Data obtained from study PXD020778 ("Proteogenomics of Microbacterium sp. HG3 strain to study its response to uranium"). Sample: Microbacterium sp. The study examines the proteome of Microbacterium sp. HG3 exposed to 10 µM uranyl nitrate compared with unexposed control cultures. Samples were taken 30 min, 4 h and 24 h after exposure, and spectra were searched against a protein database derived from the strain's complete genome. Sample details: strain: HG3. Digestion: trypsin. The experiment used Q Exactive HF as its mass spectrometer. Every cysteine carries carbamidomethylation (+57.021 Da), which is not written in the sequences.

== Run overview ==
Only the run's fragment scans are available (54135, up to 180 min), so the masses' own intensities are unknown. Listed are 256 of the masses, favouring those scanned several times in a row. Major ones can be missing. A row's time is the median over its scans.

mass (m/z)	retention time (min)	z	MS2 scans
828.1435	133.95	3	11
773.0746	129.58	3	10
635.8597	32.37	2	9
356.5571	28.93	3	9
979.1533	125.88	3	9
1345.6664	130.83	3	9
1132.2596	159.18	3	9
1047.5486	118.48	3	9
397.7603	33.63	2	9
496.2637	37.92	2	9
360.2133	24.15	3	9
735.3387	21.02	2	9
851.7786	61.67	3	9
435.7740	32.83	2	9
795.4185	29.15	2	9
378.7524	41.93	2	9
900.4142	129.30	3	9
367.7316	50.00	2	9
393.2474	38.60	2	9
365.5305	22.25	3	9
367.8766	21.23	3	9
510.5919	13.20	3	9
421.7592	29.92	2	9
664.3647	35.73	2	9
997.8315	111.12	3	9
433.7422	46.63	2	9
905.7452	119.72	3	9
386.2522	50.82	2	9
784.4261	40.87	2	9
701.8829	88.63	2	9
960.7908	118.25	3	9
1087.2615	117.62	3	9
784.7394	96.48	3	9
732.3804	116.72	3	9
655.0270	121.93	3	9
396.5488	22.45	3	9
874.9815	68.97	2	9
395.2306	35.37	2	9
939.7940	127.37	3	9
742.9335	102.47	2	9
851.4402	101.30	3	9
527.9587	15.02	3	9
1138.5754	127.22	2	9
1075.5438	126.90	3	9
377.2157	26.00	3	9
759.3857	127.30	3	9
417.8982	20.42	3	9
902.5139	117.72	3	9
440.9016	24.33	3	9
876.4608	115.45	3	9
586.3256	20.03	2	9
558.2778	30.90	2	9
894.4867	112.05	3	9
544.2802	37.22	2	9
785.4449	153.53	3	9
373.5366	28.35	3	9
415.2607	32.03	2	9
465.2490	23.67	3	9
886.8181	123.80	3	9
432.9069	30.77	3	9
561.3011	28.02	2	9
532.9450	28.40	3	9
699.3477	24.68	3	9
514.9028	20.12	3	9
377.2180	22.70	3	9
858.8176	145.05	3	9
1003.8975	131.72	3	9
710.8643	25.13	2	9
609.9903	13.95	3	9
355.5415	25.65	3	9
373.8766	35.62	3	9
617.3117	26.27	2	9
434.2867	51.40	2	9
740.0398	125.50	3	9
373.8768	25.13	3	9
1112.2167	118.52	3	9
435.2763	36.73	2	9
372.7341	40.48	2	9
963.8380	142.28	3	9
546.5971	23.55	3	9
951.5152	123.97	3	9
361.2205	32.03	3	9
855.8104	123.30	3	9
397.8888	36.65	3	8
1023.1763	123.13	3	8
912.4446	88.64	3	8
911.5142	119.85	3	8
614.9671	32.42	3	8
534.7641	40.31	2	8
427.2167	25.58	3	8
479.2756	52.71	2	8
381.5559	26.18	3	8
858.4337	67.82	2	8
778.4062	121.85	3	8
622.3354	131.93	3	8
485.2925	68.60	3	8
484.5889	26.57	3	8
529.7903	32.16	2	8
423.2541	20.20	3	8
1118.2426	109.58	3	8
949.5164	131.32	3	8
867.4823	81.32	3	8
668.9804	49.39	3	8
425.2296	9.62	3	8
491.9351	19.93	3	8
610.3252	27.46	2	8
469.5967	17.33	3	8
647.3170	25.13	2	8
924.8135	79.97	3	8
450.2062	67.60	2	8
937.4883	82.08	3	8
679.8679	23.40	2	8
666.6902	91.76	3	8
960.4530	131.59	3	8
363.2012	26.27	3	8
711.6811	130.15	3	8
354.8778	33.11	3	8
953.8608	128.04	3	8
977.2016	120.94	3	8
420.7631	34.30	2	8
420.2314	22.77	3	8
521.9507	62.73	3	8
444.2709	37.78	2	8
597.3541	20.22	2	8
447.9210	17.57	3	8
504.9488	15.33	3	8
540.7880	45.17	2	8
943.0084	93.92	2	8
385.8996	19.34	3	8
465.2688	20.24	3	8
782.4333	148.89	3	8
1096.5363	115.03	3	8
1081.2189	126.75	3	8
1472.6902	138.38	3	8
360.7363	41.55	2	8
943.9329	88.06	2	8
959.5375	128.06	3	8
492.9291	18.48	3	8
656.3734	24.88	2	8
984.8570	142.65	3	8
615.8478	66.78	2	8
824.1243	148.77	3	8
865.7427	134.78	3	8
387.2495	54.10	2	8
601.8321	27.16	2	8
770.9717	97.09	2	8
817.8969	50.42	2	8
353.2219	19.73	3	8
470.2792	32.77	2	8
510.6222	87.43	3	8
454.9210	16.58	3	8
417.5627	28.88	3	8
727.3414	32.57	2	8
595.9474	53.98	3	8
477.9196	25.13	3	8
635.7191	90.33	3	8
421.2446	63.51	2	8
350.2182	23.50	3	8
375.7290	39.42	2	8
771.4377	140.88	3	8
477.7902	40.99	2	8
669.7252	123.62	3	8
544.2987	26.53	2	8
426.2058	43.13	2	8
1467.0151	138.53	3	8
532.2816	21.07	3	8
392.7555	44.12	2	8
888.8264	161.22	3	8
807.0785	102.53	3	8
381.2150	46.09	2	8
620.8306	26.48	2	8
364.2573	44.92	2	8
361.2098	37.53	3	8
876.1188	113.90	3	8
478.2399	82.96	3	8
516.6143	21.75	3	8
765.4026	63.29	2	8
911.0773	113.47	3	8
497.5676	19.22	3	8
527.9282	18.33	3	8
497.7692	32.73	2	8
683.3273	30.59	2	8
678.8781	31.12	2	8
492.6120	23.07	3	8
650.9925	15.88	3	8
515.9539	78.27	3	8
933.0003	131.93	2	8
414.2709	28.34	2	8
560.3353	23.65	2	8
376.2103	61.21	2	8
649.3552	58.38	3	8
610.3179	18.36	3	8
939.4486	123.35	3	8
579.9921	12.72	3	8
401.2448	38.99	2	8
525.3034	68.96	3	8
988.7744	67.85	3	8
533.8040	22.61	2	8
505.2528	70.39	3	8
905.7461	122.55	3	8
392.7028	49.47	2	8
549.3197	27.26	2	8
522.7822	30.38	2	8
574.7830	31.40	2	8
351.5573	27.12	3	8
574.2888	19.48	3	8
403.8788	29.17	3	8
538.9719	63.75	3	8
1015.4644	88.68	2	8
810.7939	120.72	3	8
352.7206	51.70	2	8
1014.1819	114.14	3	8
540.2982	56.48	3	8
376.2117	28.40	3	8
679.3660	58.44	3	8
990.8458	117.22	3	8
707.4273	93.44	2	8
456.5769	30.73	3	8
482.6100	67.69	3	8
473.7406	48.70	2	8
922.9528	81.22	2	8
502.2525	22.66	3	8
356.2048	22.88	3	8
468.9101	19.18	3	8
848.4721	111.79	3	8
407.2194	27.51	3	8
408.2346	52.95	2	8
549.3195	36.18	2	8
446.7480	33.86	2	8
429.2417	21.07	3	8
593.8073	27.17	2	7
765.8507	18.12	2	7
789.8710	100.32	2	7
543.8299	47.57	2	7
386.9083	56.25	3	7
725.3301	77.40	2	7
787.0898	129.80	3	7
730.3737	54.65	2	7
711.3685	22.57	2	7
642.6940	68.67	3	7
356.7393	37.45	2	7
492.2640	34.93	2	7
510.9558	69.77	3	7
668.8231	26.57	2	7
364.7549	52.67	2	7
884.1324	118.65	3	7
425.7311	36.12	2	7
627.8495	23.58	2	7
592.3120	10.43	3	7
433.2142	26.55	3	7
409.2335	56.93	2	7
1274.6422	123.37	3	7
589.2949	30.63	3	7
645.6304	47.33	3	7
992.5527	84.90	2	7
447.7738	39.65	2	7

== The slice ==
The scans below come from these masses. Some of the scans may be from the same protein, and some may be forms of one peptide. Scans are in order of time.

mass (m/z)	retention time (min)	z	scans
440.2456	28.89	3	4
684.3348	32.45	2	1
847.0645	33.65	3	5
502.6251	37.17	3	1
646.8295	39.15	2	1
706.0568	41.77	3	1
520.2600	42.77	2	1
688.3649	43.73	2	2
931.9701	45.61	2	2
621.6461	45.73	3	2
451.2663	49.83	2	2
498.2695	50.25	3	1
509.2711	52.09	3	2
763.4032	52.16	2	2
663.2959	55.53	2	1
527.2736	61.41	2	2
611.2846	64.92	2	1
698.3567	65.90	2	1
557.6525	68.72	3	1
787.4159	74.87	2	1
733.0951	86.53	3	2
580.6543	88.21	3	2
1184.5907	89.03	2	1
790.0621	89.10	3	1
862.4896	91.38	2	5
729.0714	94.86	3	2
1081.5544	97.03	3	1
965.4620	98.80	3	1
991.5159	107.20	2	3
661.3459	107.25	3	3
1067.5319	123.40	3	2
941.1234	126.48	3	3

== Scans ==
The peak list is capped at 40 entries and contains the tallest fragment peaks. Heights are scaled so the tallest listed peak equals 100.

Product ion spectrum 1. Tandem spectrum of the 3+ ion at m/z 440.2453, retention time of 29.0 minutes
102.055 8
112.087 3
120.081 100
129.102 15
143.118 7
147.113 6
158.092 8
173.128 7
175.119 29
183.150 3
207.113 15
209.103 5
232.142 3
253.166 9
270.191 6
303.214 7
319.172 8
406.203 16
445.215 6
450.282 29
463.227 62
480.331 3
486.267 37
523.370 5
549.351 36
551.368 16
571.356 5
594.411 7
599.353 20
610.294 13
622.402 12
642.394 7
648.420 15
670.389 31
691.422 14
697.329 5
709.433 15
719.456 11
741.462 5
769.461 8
Top hit: LRPLAASFGSSGR, probability 99%
Identified fragments:
  120.081 imm(F)
  463.227 y5
  175.119 y1
  551.368 b5
  406.203 y4
  709.433 b7
  691.422 b7-H2O
  610.294 y6
  622.402 b6
  253.166 b2-NH3
  319.172 y3
  158.092 y1-NH3
  594.411 a6
  445.215 y5-H2O
  270.191 b2
  523.370 a5
  697.329 y7
  480.331 b4
  112.087 imm(R-NH3)
  232.142 y2
Probably mixed in: RVTEIAVVFKR (3+, m/z 439.94): y2 303.214, y3 450.282, b4 486.267, y4 549.351, b5 599.353, y5 648.420, b6 670.389, y6 719.456, b7 769.461

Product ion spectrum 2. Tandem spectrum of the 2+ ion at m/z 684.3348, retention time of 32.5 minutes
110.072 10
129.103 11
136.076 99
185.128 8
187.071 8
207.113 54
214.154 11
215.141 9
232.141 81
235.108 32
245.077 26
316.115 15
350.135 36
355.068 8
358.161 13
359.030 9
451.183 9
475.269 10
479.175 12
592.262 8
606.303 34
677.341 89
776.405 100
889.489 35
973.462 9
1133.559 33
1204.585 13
Top hit: YADELVAMKDGR, probability 99%
From: ABC transporter ATP-binding protein (NMQ05_01610, A0ACD4B6V6, Microbacterium maritypicum)
Identified fragments:
  776.405 y7
  136.076 imm(Y)
  677.341 y6
  232.141 y2
  207.113 a2
  350.135 b3
  889.489 y8
  606.303 y5
  1133.559 y10
  235.108 b2
  245.077 int(DE)
  316.115 int(ADE)
  358.161 int(DEL)
  1204.585 y11
  479.175 b4
  475.269 y4
  451.183 a4
  187.071 int(AD)
  592.262 b5

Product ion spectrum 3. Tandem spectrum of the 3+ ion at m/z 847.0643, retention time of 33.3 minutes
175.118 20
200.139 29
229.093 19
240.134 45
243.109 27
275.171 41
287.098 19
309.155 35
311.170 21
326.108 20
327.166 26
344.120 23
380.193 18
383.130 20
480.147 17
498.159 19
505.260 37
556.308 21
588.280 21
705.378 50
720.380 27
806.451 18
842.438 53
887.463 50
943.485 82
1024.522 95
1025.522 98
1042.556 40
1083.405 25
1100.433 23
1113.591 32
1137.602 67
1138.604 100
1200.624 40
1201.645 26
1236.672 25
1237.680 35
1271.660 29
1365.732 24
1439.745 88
Top hit: no reliable match

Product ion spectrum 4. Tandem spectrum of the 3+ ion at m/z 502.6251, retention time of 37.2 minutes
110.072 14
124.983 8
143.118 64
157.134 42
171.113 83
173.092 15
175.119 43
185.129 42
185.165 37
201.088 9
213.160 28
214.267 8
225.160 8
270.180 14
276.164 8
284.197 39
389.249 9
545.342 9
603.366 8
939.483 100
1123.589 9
Top hit: VAVIAIPSHEKWR, probability 90%
Identified fragments:
  939.483 y7
  171.113 b2
  143.118 a2
  175.119 y1
  157.134 int(IA-CO)
  185.129 int(IA)
  284.197 int(AVI)
  185.165 int(VI-CO)
  213.160 int(VI)
  270.180 b3
  110.072 imm(H)
  1123.589 y9

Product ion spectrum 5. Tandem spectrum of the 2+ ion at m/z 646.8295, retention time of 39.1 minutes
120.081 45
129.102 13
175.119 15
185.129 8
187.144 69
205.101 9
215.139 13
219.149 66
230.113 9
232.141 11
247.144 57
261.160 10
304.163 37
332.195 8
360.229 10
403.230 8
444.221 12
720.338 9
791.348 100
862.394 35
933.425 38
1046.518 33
Top hit: VFLAAPTSSDER, probability 99%
From: Tryptophan synthase alpha chain (trpA, A0AAJ5VEB7, Microbacterium maritypicum)
Identified fragments:
  791.348 y7
  219.149 a2
  247.144 b2
  120.081 imm(F)
  933.425 y9
  304.163 y2
  862.394 y8
  1046.518 y10
  175.119 y1
  261.160 int(FL)
  360.229 b3
  332.195 int(FLA)
  185.129 int(LA)

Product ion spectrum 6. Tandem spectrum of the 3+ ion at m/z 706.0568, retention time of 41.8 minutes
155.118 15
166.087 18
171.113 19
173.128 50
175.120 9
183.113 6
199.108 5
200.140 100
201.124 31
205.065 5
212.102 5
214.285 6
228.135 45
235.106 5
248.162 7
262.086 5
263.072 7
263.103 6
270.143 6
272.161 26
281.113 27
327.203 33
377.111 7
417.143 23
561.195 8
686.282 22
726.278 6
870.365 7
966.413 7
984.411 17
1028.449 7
Top hit: VAGVKMSLLNADSEIAVRSR, probability 60%
Identified fragments:
  200.140 a3
  228.135 b3
  327.203 b4
  171.113 b2
  175.120 y1
Probably mixed in: TPAPM(ox)GDPSGGM(ox)DF (2+, m/z 706.28): y1 166.087, b2 199.108, b3 270.143, y2 281.113, b7 686.282, y7 726.278, b9 870.365, b11 984.411

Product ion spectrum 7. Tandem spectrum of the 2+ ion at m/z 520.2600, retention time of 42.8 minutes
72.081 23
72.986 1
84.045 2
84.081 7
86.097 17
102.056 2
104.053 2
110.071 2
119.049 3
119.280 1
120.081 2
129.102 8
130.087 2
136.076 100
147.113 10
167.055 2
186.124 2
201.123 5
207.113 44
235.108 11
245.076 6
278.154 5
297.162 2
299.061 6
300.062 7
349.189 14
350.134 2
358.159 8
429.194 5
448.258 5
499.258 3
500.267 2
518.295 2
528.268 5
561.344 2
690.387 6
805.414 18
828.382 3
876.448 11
Against scan 2, this peptide measures about 328.15 Da lighter. Shared peaks include scan 2's b2 and b3. Moved by the same mass: scan 2's y5 to 278.154 (y2 here), y6 to 349.189 (y3 here), y7 to 448.258 (y4 here), y8 to 561.344 (y5 here), y10 to 805.414 (y7 here).
Top hit: YADELVAMK, probability 99%
From: ABC transporter ATP-binding protein (NMQ05_01610, A0ACD4B6V6, Microbacterium maritypicum)
Identified fragments:
  136.076 imm(Y)
  207.113 a2
  72.081 imm(V)
  805.414 y7
  86.097 imm(L/I)
  349.189 y3
  876.448 y8
  235.108 b2
  147.113 y1
  358.159 int(DEL)
  129.102 y1-H2O
  84.081 imm(K-NH3)
  245.076 int(DE)
  690.387 y6
  278.154 y2
  448.258 y4
  429.194 int(ADEL)
  350.134 b3
  130.087 y1-NH3
  561.344 y5
  102.056 imm(E)
  84.045 imm(E-H2O)
  104.053 imm(M)

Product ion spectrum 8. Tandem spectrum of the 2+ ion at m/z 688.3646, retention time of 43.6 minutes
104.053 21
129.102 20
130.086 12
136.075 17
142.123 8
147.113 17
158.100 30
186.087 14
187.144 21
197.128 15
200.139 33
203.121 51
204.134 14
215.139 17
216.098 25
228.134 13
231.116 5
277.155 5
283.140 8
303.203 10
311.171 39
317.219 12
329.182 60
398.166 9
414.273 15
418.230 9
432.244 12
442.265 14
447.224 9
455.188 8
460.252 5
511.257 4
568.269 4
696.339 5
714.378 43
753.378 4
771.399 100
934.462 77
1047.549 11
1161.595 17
Top hit: ITNLYGPGQDLGK, probability 99%
Identified fragments:
  771.399 y8
  934.462 y9
  329.182 b3
  714.378 y7
  311.171 b3-H2O
  200.139 int(NL-CO)
  216.098 int(TN)
  187.144 a2
  129.102 y1-H2O
  215.139 b2
  136.075 imm(Y)
  1161.595 y11
  147.113 y1
  414.273 a4
  197.128 b2-H2O
  204.134 y2
  442.265 b4
  186.087 int(GQ)
  228.134 int(NL)
  432.244 y4
  317.219 y3
  130.086 y1-NH3
  1047.549 y10
  398.166 int(PGQD)
  283.140 int(PGQ)
  277.155 int(LY)
  568.269 int(PGQDLG)

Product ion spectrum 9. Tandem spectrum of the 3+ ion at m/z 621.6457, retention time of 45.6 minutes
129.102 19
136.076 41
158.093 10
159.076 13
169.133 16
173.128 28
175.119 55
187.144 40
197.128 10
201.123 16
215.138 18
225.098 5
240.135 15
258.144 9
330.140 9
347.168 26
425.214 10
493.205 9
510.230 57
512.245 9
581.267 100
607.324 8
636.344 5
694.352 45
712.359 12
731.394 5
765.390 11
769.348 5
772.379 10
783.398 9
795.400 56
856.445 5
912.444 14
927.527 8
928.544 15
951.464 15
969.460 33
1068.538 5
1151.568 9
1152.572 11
Top hit: TVSHSLSAEGVTLAYGDR, probability 99%
From: ABC transporter ATP-binding protein (NMQ05_01610, A0ACD4B6V6, Microbacterium maritypicum)
Identified fragments:
  581.267 y5
  510.230 y4
  795.400 y7
  175.119 y1
  694.352 y6
  136.076 imm(Y)
  187.144 int(TL-CO)
  969.460 b10
  173.128 a2
  347.168 y3
  215.138 int(TL)
  201.123 b2
  240.135 int(GVT-H2O)
  912.444 b9
  159.076 int(SA)
  712.359 b7
  765.390 b8-H2O
  1152.572 y11 isotope
  158.093 y1-NH3
  197.128 int(TL-H2O)
  425.214 b4
  783.398 b8
  493.205 y4-NH3
  1151.568 y11
  512.245 b5
  330.140 y3-NH3
  258.144 int(GVT)
  607.324 b6-H2O
  1068.538 b11
  225.098 int(SH)

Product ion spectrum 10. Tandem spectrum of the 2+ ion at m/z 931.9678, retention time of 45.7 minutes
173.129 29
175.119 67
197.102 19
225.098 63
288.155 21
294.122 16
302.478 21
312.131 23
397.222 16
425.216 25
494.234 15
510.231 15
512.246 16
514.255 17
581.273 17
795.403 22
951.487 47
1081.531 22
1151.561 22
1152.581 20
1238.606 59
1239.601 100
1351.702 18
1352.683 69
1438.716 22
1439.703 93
The same neutral mass as scan 9, in a different charge state and at about the same time. Recurring here: scan 9's b4, b5, y1, y4, y5, y7 and y11.
Top hit: TVSHSLSAEGVTLAYGDR, probability 99%
From: ABC transporter ATP-binding protein (NMQ05_01610, A0ACD4B6V6, Microbacterium maritypicum)
Identified fragments:
  175.119 y1
  225.098 int(SH)
  1238.606 y12
  951.487 y9
  173.129 a2
  425.216 b4
  312.131 int(SHS)
  795.403 y7
  1151.561 y11
  1438.716 y14
  288.155 b3
  197.102 int(SH-CO)
  1351.702 y13
  581.273 y5
  512.246 b5
  397.222 a4
  294.122 int(SHS-H2O)
  494.234 b5-H2O
  510.231 y4

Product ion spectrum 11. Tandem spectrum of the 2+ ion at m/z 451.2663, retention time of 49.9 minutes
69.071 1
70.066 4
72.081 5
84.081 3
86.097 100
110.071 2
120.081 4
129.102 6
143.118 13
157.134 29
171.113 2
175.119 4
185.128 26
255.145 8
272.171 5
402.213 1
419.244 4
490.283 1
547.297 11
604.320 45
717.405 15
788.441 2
Top hit: LAIGGAFPR, probability 99%
From: Aldehyde dehydrogenase family protein (NMQ05_07540, A0ACD4BA04, Microbacterium maritypicum)
Identified fragments:
  86.097 imm(L/I)
  604.320 y6
  157.134 a2
  185.128 b2
  717.405 y7
  143.118 int(IG-CO)
  547.297 y5
  255.145 y2-NH3
  272.171 y2
  120.081 imm(F)
  70.066 imm(P)
  419.244 y3
  175.119 y1
  788.441 y8
  171.113 int(IG)
  402.213 y3-NH3
  490.283 y4

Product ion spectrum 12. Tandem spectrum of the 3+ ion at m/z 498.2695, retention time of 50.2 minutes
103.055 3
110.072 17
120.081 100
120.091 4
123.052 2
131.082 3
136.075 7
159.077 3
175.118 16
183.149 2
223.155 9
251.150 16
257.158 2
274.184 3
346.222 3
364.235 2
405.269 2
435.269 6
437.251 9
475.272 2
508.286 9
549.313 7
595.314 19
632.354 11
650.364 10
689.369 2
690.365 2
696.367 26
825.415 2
Top hit: HLLANTFTSAYVR, probability 99%
Identified fragments:
  120.081 imm(F)
  696.367 y6
  595.314 y5
  110.072 imm(H)
  175.118 y1
  251.150 b2
  632.354 b6-H2O
  650.364 b6
  223.155 a2
  437.251 y3
  508.286 y4
  549.313 b5
  136.075 imm(Y)
  435.269 b4
  274.184 y2
  346.222 b3-H2O
  159.077 int(SA)
  131.082 int(SA-CO)
  257.158 y2-NH3
  825.415 y7-H2O
  364.235 b3

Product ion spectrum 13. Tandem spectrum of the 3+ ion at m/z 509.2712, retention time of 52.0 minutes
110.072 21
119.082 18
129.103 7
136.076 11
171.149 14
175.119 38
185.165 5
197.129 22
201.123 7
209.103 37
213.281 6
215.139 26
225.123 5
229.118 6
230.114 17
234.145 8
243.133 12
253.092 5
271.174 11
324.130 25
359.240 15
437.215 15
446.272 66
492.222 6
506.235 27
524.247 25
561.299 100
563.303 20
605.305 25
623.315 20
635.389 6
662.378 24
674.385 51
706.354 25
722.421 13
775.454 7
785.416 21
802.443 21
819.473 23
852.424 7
Top hit: AHDLSVTQLDSALR, probability 99%
Identified fragments:
  561.299 y5
  446.272 y4
  674.385 y6
  175.119 y1
  209.103 b2
  506.235 b5-H2O
  605.305 b6-H2O
  324.130 b3
  706.354 b7-H2O
  524.247 b5
  110.072 imm(H)
  802.443 y7
  785.416 y7-NH3
  623.315 b6
  230.114 int(TQ)
  359.240 y3
  437.215 b4
  271.174 y2-NH3
  201.123 int(LS)
  852.424 b8
  229.118 int(DL)
  253.092 int(HD)

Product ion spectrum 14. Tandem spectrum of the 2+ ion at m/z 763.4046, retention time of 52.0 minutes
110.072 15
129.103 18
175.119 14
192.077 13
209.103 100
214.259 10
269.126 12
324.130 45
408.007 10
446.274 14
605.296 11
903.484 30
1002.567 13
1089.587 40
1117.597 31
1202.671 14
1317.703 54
The same neutral mass as scan 13, at another charge and at about the same time. Recurring here: that scan's b2, b3, y1 and y4.
Top hit: AHDLSVTQLDSALR, probability 99%
Identified fragments:
  209.103 b2
  1317.703 y12
  324.130 b3
  1089.587 y10
  903.484 y8
  110.072 imm(H)
  175.119 y1
  446.274 y4
  1202.671 y11
  1002.567 y9
  605.296 b6-H2O

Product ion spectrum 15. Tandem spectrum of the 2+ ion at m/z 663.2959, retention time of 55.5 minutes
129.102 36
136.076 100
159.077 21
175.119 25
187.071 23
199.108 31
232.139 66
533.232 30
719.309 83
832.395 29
Top hit: GEGSYLWDADGR, probability 90%
From: Acetylornithine aminotransferase (argD, A0A4Y4B7L6, Microbacterium maritypicum)
Identified fragments:
  136.076 imm(Y)
  719.309 y6
  232.139 y2
  533.232 y5
  832.395 y7
  175.119 y1
  187.071 b2
  159.077 a2

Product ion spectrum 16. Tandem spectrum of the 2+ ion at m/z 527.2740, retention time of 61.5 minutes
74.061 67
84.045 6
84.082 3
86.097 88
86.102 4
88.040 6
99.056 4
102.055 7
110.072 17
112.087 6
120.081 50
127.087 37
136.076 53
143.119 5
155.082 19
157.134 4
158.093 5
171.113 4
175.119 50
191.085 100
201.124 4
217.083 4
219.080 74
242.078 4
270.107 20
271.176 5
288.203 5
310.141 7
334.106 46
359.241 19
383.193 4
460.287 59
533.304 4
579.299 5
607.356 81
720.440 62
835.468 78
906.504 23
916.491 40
Top hit: M(ox)ADLFTAIR, probability 99%
From: Tryptophan synthase alpha chain (trpA, A0AAJ5VEB7, Microbacterium maritypicum)
Identified fragments:
  191.085 a2
  86.097 imm(L/I)
  607.356 y5
  835.468 y7
  219.080 b2
  74.061 imm(T)
  720.440 y6
  460.287 y4
  120.081 imm(F)
  175.119 y1
  334.106 b3
  906.504 y8
  270.107 b3-CH4SO
  155.082 b2-CH4SO
  359.241 y3
  88.040 imm(D)
  112.087 imm(R-NH3)
  288.203 y2
  271.176 y2-NH3
  158.093 y1-NH3
  383.193 b4-CH4SO

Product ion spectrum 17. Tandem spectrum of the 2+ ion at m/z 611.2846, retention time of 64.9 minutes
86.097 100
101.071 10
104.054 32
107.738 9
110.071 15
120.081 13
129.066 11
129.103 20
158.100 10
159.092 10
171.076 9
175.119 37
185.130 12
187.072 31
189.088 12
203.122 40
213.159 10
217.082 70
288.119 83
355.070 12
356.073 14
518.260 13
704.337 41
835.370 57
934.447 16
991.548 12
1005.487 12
Top hit: TDAVMWDIDR, probability 99%
From: a variant or close relative of 5-oxoprolinase/urea amidolyase family protein (F6W70_11615, A0AAD3ZY50, Microbacterium maritypicum)
Identified fragments:
  86.097 imm(L/I)
  288.119 b3
  217.082 b2
  835.370 y6
  704.337 y5
  175.119 y1
  104.054 imm(M)
  187.072 int(DA)
  934.447 y7
  518.260 y4
  189.088 a2
  1005.487 y8
  159.092 imm(W)

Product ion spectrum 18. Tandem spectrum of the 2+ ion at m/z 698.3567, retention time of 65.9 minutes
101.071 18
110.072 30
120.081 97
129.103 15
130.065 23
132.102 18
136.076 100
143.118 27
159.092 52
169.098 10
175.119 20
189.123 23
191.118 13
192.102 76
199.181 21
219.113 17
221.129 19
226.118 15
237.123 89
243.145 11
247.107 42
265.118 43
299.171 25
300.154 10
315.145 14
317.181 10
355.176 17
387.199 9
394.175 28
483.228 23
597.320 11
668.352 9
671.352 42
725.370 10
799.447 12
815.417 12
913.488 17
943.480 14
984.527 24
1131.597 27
Top hit: YTFANKPAWQGI, probability 99%
Identified fragments:
  136.076 imm(Y)
  120.081 imm(F)
  237.123 a2
  159.092 imm(W)
  265.118 b2
  247.107 b2-H2O
  671.352 y6
  394.175 b3-H2O
  1131.597 y10
  299.171 y3-H2O
  984.527 y9
  483.228 b4
  189.123 y2
  132.102 y1
  101.071 imm(Q)
  913.488 y8
  219.113 int(FA)
  355.176 int(PAW)
  315.145 int(WQ)
  191.118 int(FA-CO)
  799.447 y7
  243.145 int(NK)
  300.154 y3-NH3
  169.098 int(PA)
  725.370 b6
  317.181 y3

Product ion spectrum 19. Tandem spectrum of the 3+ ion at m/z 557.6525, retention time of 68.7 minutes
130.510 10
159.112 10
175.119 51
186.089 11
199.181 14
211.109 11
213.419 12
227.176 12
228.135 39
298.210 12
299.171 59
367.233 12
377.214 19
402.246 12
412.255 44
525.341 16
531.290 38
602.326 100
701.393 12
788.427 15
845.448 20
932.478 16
Top hit: INAILITSGSVAEQVR, probability 99%
From: Uroporphyrinogen-III synthase (NMQ05_16295, A0ACD4B4N8, Microbacterium maritypicum)
Identified fragments:
  602.326 y5
  299.171 b3
  175.119 y1
  412.255 b4
  228.135 b2
  531.290 y4
  845.448 y8
  525.341 b5
  932.478 y9
  788.427 y7
  199.181 int(IL-CO)
  402.246 y3
  227.176 int(IL)
  701.393 y6
  298.210 int(AIL)
  211.109 b2-NH3
  186.089 int(NA)

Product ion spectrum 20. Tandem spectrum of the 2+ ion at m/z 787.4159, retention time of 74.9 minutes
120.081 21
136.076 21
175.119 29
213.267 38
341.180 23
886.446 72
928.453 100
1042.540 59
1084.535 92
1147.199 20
Top hit: TGMKIGVPEEVAWR isolated at M+1, probability 60%
From: Glucose-1-phosphate thymidylyltransferase (rfbA, A0AAD3X119, Microbacterium maritypicum), if the peptide is right
Identified fragments:
  886.446 y7
  1042.540 b10
  175.119 y1

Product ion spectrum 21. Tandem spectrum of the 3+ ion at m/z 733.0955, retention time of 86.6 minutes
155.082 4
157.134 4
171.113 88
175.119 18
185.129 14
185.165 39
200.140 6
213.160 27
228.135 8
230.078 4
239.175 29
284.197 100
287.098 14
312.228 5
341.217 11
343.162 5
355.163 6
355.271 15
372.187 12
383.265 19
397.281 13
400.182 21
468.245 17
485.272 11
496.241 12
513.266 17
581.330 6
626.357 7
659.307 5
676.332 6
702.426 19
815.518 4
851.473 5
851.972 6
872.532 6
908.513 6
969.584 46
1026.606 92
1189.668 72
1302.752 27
Top hit: VALVLGDNLLYGPGLGTQLKR, probability 99%
From: Glucose-1-phosphate thymidylyltransferase (rfbA, A0AAD3X119, Microbacterium maritypicum)
Identified fragments:
  284.197 b3
  1026.606 y10
  171.113 b2
  1189.668 y11
  969.584 y9
  185.165 int(LV-CO)
  1302.752 y12
  213.160 int(LV)
  400.182 int(LGDN)
  702.426 y6
  383.265 b4
  175.119 y1
  355.271 a4
  185.129 int(AL)
  287.098 int(GDN)
  397.281 int(ALVL)
  341.217 int(NLL)
  228.135 int(NL)
  851.972 y16²⁺ isotope
  872.532 y8
  200.140 y3-NH3²⁺
  851.473 y16²⁺
  343.162 int(DNL)
  157.134 int(AL-CO)
  230.078 int(DN)
  155.082 int(GP)

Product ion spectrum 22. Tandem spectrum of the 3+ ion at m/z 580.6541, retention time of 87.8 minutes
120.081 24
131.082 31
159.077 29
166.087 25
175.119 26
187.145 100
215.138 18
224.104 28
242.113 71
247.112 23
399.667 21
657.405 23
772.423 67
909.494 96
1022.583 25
Top hit: GTTIVM(ox)VLHDLNLAAR, probability 90%
From: ABC transporter ATP-binding protein (NMQ05_01610, A0ACD4B6V6, Microbacterium maritypicum)
Identified fragments:
  187.145 int(TI-CO)
  909.494 y8
  242.113 b3-H2O
  131.082 a2
  159.077 b2
  175.119 y1
  1022.583 y9
  247.112 int(VM(ox))
  657.405 y6
  215.138 int(TI)

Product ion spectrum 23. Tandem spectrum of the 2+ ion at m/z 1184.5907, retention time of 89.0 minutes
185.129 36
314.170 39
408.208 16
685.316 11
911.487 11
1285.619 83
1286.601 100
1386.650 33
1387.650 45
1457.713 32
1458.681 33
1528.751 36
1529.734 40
Top hit: ALEIGDQLAATPEGGFLNYSSSK, probability 90%
Identified fragments:
  1285.619 y12
  1387.650 y13 isotope
  314.170 b3
  1528.751 y15
  185.129 b2
  1386.650 y13
  1457.713 y14
  408.208 y4
  911.487 b9
  685.316 y6

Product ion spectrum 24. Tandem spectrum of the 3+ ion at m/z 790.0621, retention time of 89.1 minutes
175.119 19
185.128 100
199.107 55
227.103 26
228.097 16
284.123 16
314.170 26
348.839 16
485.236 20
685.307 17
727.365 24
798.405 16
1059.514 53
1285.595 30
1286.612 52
Same neutral mass as scan 23, in a different charge state and at about the same time. The peaks in common include that scan's b2, b3, y6 and y12.
Top hit: ALEIGDQLAATPEGGFLNYSSSK, probability 90%
Identified fragments:
  185.128 b2
  199.107 int(TP)
  1059.514 y10
  1285.595 y12
  227.103 int(PE)
  314.170 b3
  727.365 b7
  685.307 y6
  284.123 int(PEG)
  798.405 y7

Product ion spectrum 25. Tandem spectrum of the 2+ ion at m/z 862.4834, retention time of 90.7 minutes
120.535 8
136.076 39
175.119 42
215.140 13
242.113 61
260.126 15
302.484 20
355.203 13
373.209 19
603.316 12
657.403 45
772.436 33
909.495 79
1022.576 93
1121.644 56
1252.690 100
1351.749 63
Compared with scan 22, this peptide measures about 15.99 Da lighter. Shared peaks include that scan's y1, y6, y8 and y9.
Top hit: GTTIVMVLHDLNLAAR, probability 99%
From: ABC transporter ATP-binding protein (NMQ05_01610, A0ACD4B6V6, Microbacterium maritypicum)
Identified fragments:
  1252.690 y11
  1022.576 y9
  909.495 y8
  1351.749 y12
  242.113 b3-H2O
  1121.644 y10
  657.403 y6
  175.119 y1
  772.436 y7
  373.209 b4
  260.126 b3
  215.140 int(TI)
  355.203 b4-H2O
  603.316 b6

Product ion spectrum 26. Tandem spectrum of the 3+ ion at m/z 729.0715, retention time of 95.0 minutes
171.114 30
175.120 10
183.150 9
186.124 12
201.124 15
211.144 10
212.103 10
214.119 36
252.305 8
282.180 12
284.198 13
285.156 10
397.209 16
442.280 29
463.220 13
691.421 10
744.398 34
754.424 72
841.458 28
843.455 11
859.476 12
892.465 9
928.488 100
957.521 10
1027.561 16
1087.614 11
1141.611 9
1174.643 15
Top hit: LAPLADYLAINVSSPNTPGLR isolated at M+3, probability 90%
Identified fragments:
  928.488 y9
  754.424 y7
  214.119 int(NV)
  744.398 b7
  171.114 int(GL)
  442.280 y4
  841.458 y8
  1027.561 y10
  397.209 int(PLAD)
  463.220 int(LADY)
  186.124 int(NV-CO)
  282.180 b3
  212.103 int(PN)
  211.144 int(PL)
  175.120 y1
  1141.611 y11
  183.150 int(PL-CO)

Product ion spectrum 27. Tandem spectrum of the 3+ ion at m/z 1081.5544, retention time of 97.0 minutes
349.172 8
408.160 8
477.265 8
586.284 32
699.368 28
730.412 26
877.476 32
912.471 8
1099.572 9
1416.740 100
Top hit: GGDDKILNVADVSGDLGSLPDVEVFGPVKSDK, probability 90%
Identified fragments:
  1416.740 y13
  877.476 y8
  586.284 b6
  699.368 b7
  730.412 y7
  349.172 y3
  477.265 y4
  912.471 b9

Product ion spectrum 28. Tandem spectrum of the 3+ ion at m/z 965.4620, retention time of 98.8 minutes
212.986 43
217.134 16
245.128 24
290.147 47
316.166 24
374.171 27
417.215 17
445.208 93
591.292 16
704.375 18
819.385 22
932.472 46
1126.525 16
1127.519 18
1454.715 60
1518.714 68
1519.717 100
Top hit: APFEPMPAGVEHIPATIEALEAAM(ox)DDR, probability 60%
From: Acetylornithine aminotransferase (argD, A0A4Y4B7L6, Microbacterium maritypicum), if the peptide is right
Identified fragments:
  1519.717 y14 isotope
  445.208 b4
  1518.714 y14
  1454.715 y14-CH4SO
  290.147 y2
  374.171 int(PFE)
  316.166 b3
  1127.519 b11 isotope
  417.215 a4
  1126.525 b11
  591.292 int(PAGVEH)

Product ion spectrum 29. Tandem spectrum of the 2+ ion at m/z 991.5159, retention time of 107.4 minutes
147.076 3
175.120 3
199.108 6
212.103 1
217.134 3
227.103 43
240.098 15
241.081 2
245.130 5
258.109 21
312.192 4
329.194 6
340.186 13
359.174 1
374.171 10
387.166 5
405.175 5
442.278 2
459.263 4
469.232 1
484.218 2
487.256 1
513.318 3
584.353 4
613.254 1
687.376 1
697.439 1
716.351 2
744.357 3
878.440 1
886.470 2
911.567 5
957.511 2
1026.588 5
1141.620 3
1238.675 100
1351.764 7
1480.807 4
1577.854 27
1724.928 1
Top hit: EQFPEIPDDTLLAAIGPR, probability 99%
From: Uroporphyrinogen-III synthase (NMQ05_16295, A0ACD4B4N8, Microbacterium maritypicum)
Identified fragments:
  1238.675 y12
  227.103 int(PE)
  1577.854 y15
  258.109 b2
  240.098 b2-H2O
  340.186 int(PEI)
  374.171 int(FPE)
  1351.764 y13
  199.108 int(PE-CO)
  329.194 y3
  387.166 b3-H2O
  1026.588 y10
  911.567 y9
  405.175 b3
  245.130 int(FP)
  1480.807 y14
  584.353 y6
  513.318 y5
  744.357 b6
  1141.620 y11
  217.134 int(FP-CO)
  175.120 y1
  484.218 b4-H2O
  241.081 b2-NH3
  442.278 y4
  1724.928 y16
  487.256 int(FPEI)
  697.439 y7
  613.254 b5-H2O

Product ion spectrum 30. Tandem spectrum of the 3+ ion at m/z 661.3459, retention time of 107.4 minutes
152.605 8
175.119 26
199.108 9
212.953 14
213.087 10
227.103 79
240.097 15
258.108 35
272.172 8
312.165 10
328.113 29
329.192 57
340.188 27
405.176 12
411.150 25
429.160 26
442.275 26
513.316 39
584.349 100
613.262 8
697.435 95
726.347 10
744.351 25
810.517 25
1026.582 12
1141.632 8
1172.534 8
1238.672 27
Same neutral mass as scan 29, at another charge and at about the same time. The peaks in common include that scan's y3, y4, y5, y6, y7, y10, y11 and y12.
Top hit: EQFPEIPDDTLLAAIGPR, probability 99%
From: Uroporphyrinogen-III synthase (NMQ05_16295, A0ACD4B4N8, Microbacterium maritypicum)
Identified fragments:
  584.349 y6
  697.435 y7
  227.103 int(PE)
  329.192 y3
  513.316 y5
  258.108 b2
  328.113 int(PDD)
  1238.672 y12
  340.188 int(PEI)
  429.160 int(PDDT)
  175.119 y1
  442.275 y4
  810.517 y8
  744.351 b6
  240.097 b2-H2O
  405.176 b3
  1026.582 y10
  726.347 b6-H2O
  213.087 int(PD)
  312.165 y3-NH3
  199.108 int(PE-CO)
  272.172 y2
  1141.632 y11
  613.262 b5-H2O

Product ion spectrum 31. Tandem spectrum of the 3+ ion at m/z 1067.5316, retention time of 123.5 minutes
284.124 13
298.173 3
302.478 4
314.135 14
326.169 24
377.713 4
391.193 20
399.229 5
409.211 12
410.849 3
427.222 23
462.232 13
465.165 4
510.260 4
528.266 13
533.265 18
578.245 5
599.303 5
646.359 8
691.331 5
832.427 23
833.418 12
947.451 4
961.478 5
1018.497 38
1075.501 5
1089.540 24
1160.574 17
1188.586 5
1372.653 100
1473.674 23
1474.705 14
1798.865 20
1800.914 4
Top hit: YADDLLAAGGAGLITPDITPDAAGEWIAASER, probability 99%
From: Tryptophan synthase alpha chain (trpA, A0AAJ5VEB7, Microbacterium maritypicum)
Identified fragments:
  1372.653 y13
  1018.497 b11
  326.169 int(PDI)
  1089.540 y10
  1473.674 y14
  832.427 y7
  427.222 int(ITPD)
  391.193 y3
  1798.865 y17
  533.265 y5
  1160.574 y11
  314.135 int(TPD)
  284.124 int(PDA)
  462.232 y4
  833.418 b8
  646.359 y6
  1075.501 b12
  961.478 y8
  1188.586 b13
  691.331 b6
  578.245 b5
  947.451 b10
  465.165 b4

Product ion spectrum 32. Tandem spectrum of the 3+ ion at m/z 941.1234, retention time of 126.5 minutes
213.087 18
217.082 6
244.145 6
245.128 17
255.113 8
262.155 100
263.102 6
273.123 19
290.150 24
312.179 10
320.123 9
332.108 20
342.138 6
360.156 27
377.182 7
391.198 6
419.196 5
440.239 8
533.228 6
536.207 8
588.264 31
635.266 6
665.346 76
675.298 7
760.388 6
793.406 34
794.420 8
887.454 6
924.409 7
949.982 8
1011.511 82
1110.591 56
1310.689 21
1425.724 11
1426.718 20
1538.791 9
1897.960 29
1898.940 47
Top hit: W(kyn)VSEDFGVPDFLDSLVAFQPQQHR, probability 90%
Identified fragments:
  262.155 a2
  1011.511 y8
  665.346 y5
  1110.591 y9
  793.406 y6
  588.264 int(PDFLD)
  1897.960 y16
  360.156 int(PDF)
  290.150 b2
  1310.689 y11
  332.108 int(SED)
  213.087 int(PD)
  1425.724 y12
  312.179 y2
  1538.791 y13
  320.123 int(DFG)
  440.239 y3
  377.182 b3
  675.298 int(PDFLDS)
  924.409 b8
  263.102 int(DF)
  217.082 int(SE)
  419.196 int(DFGV)

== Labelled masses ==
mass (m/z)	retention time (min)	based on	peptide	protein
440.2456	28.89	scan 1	LRPLAASFGSSGR	-
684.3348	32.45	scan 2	YADELVAMKDGR	ABC transporter ATP-binding protein (A0ACD4B6V6)
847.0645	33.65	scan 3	unknown	-
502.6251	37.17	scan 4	VAVIAIPSHEKWR	-
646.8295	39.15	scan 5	VFLAAPTSSDER	trpA
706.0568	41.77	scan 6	VAGVKMSLLNADSEIAVRSR (uncertain)	-
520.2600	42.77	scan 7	YADELVAMK	ABC transporter ATP-binding protein (A0ACD4B6V6)
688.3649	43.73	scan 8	ITNLYGPGQDLGK	-
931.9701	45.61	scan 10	TVSHSLSAEGVTLAYGDR	ABC transporter ATP-binding protein (A0ACD4B6V6)
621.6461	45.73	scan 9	TVSHSLSAEGVTLAYGDR	ABC transporter ATP-binding protein (A0ACD4B6V6)
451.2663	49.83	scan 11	LAIGGAFPR	Aldehyde dehydrogenase family protein (A0ACD4BA04)
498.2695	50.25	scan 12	HLLANTFTSAYVR	-
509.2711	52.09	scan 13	AHDLSVTQLDSALR	-
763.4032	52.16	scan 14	AHDLSVTQLDSALR	-
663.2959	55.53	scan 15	GEGSYLWDADGR	argD
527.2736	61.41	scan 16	M(ox)ADLFTAIR	trpA
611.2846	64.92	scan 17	TDAVMWDIDR	a variant or close relative of 5-oxoprolinase/urea amidolyase family protein (A0AAD3ZY50)
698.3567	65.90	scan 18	YTFANKPAWQGI	-
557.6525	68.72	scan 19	INAILITSGSVAEQVR	Uroporphyrinogen-III synthase (A0ACD4B4N8)
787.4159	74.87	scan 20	TGMKIGVPEEVAWR isolated at M+1 (uncertain)	rfbA, if the peptide is right
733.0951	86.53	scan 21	VALVLGDNLLYGPGLGTQLKR	rfbA
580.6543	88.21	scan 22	GTTIVM(ox)VLHDLNLAAR	ABC transporter ATP-binding protein (A0ACD4B6V6)
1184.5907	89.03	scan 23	ALEIGDQLAATPEGGFLNYSSSK	-
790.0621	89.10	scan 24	ALEIGDQLAATPEGGFLNYSSSK	-
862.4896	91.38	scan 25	GTTIVMVLHDLNLAAR	ABC transporter ATP-binding protein (A0ACD4B6V6)
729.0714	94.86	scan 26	LAPLADYLAINVSSPNTPGLR isolated at M+3	-
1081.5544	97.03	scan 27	GGDDKILNVADVSGDLGSLPDVEVFGPVKSDK	-
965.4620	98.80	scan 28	APFEPMPAGVEHIPATIEALEAAM(ox)DDR (uncertain)	argD, if the peptide is right
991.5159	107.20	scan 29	EQFPEIPDDTLLAAIGPR	Uroporphyrinogen-III synthase (A0ACD4B4N8)
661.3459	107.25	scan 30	EQFPEIPDDTLLAAIGPR	Uroporphyrinogen-III synthase (A0ACD4B4N8)
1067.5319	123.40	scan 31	YADDLLAAGGAGLITPDITPDAAGEWIAASER	trpA
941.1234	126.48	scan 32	W(kyn)VSEDFGVPDFLDSLVAFQPQQHR	-

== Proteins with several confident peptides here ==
- Scans 2, 7, 9, 10, 22 and 25: 4 peptides of ABC transporter ATP-binding protein (NMQ05_01610, A0ACD4B6V6, Microbacterium maritypicum). These scans cover residues 2-19 and 193-220 of its 266 residues.
- Scans 5, 16 and 31: 3 peptides of Tryptophan synthase alpha chain (trpA, A0AAJ5VEB7, Microbacterium maritypicum). These scans cover residues 78-86, 113-144 and 150-161 of its 267 residues.
- Scans 19, 29 and 30: 2 peptides of Uroporphyrinogen-III synthase (NMQ05_16295, A0ACD4B4N8, Microbacterium maritypicum). These scans cover residues 190-223 of its 265 residues.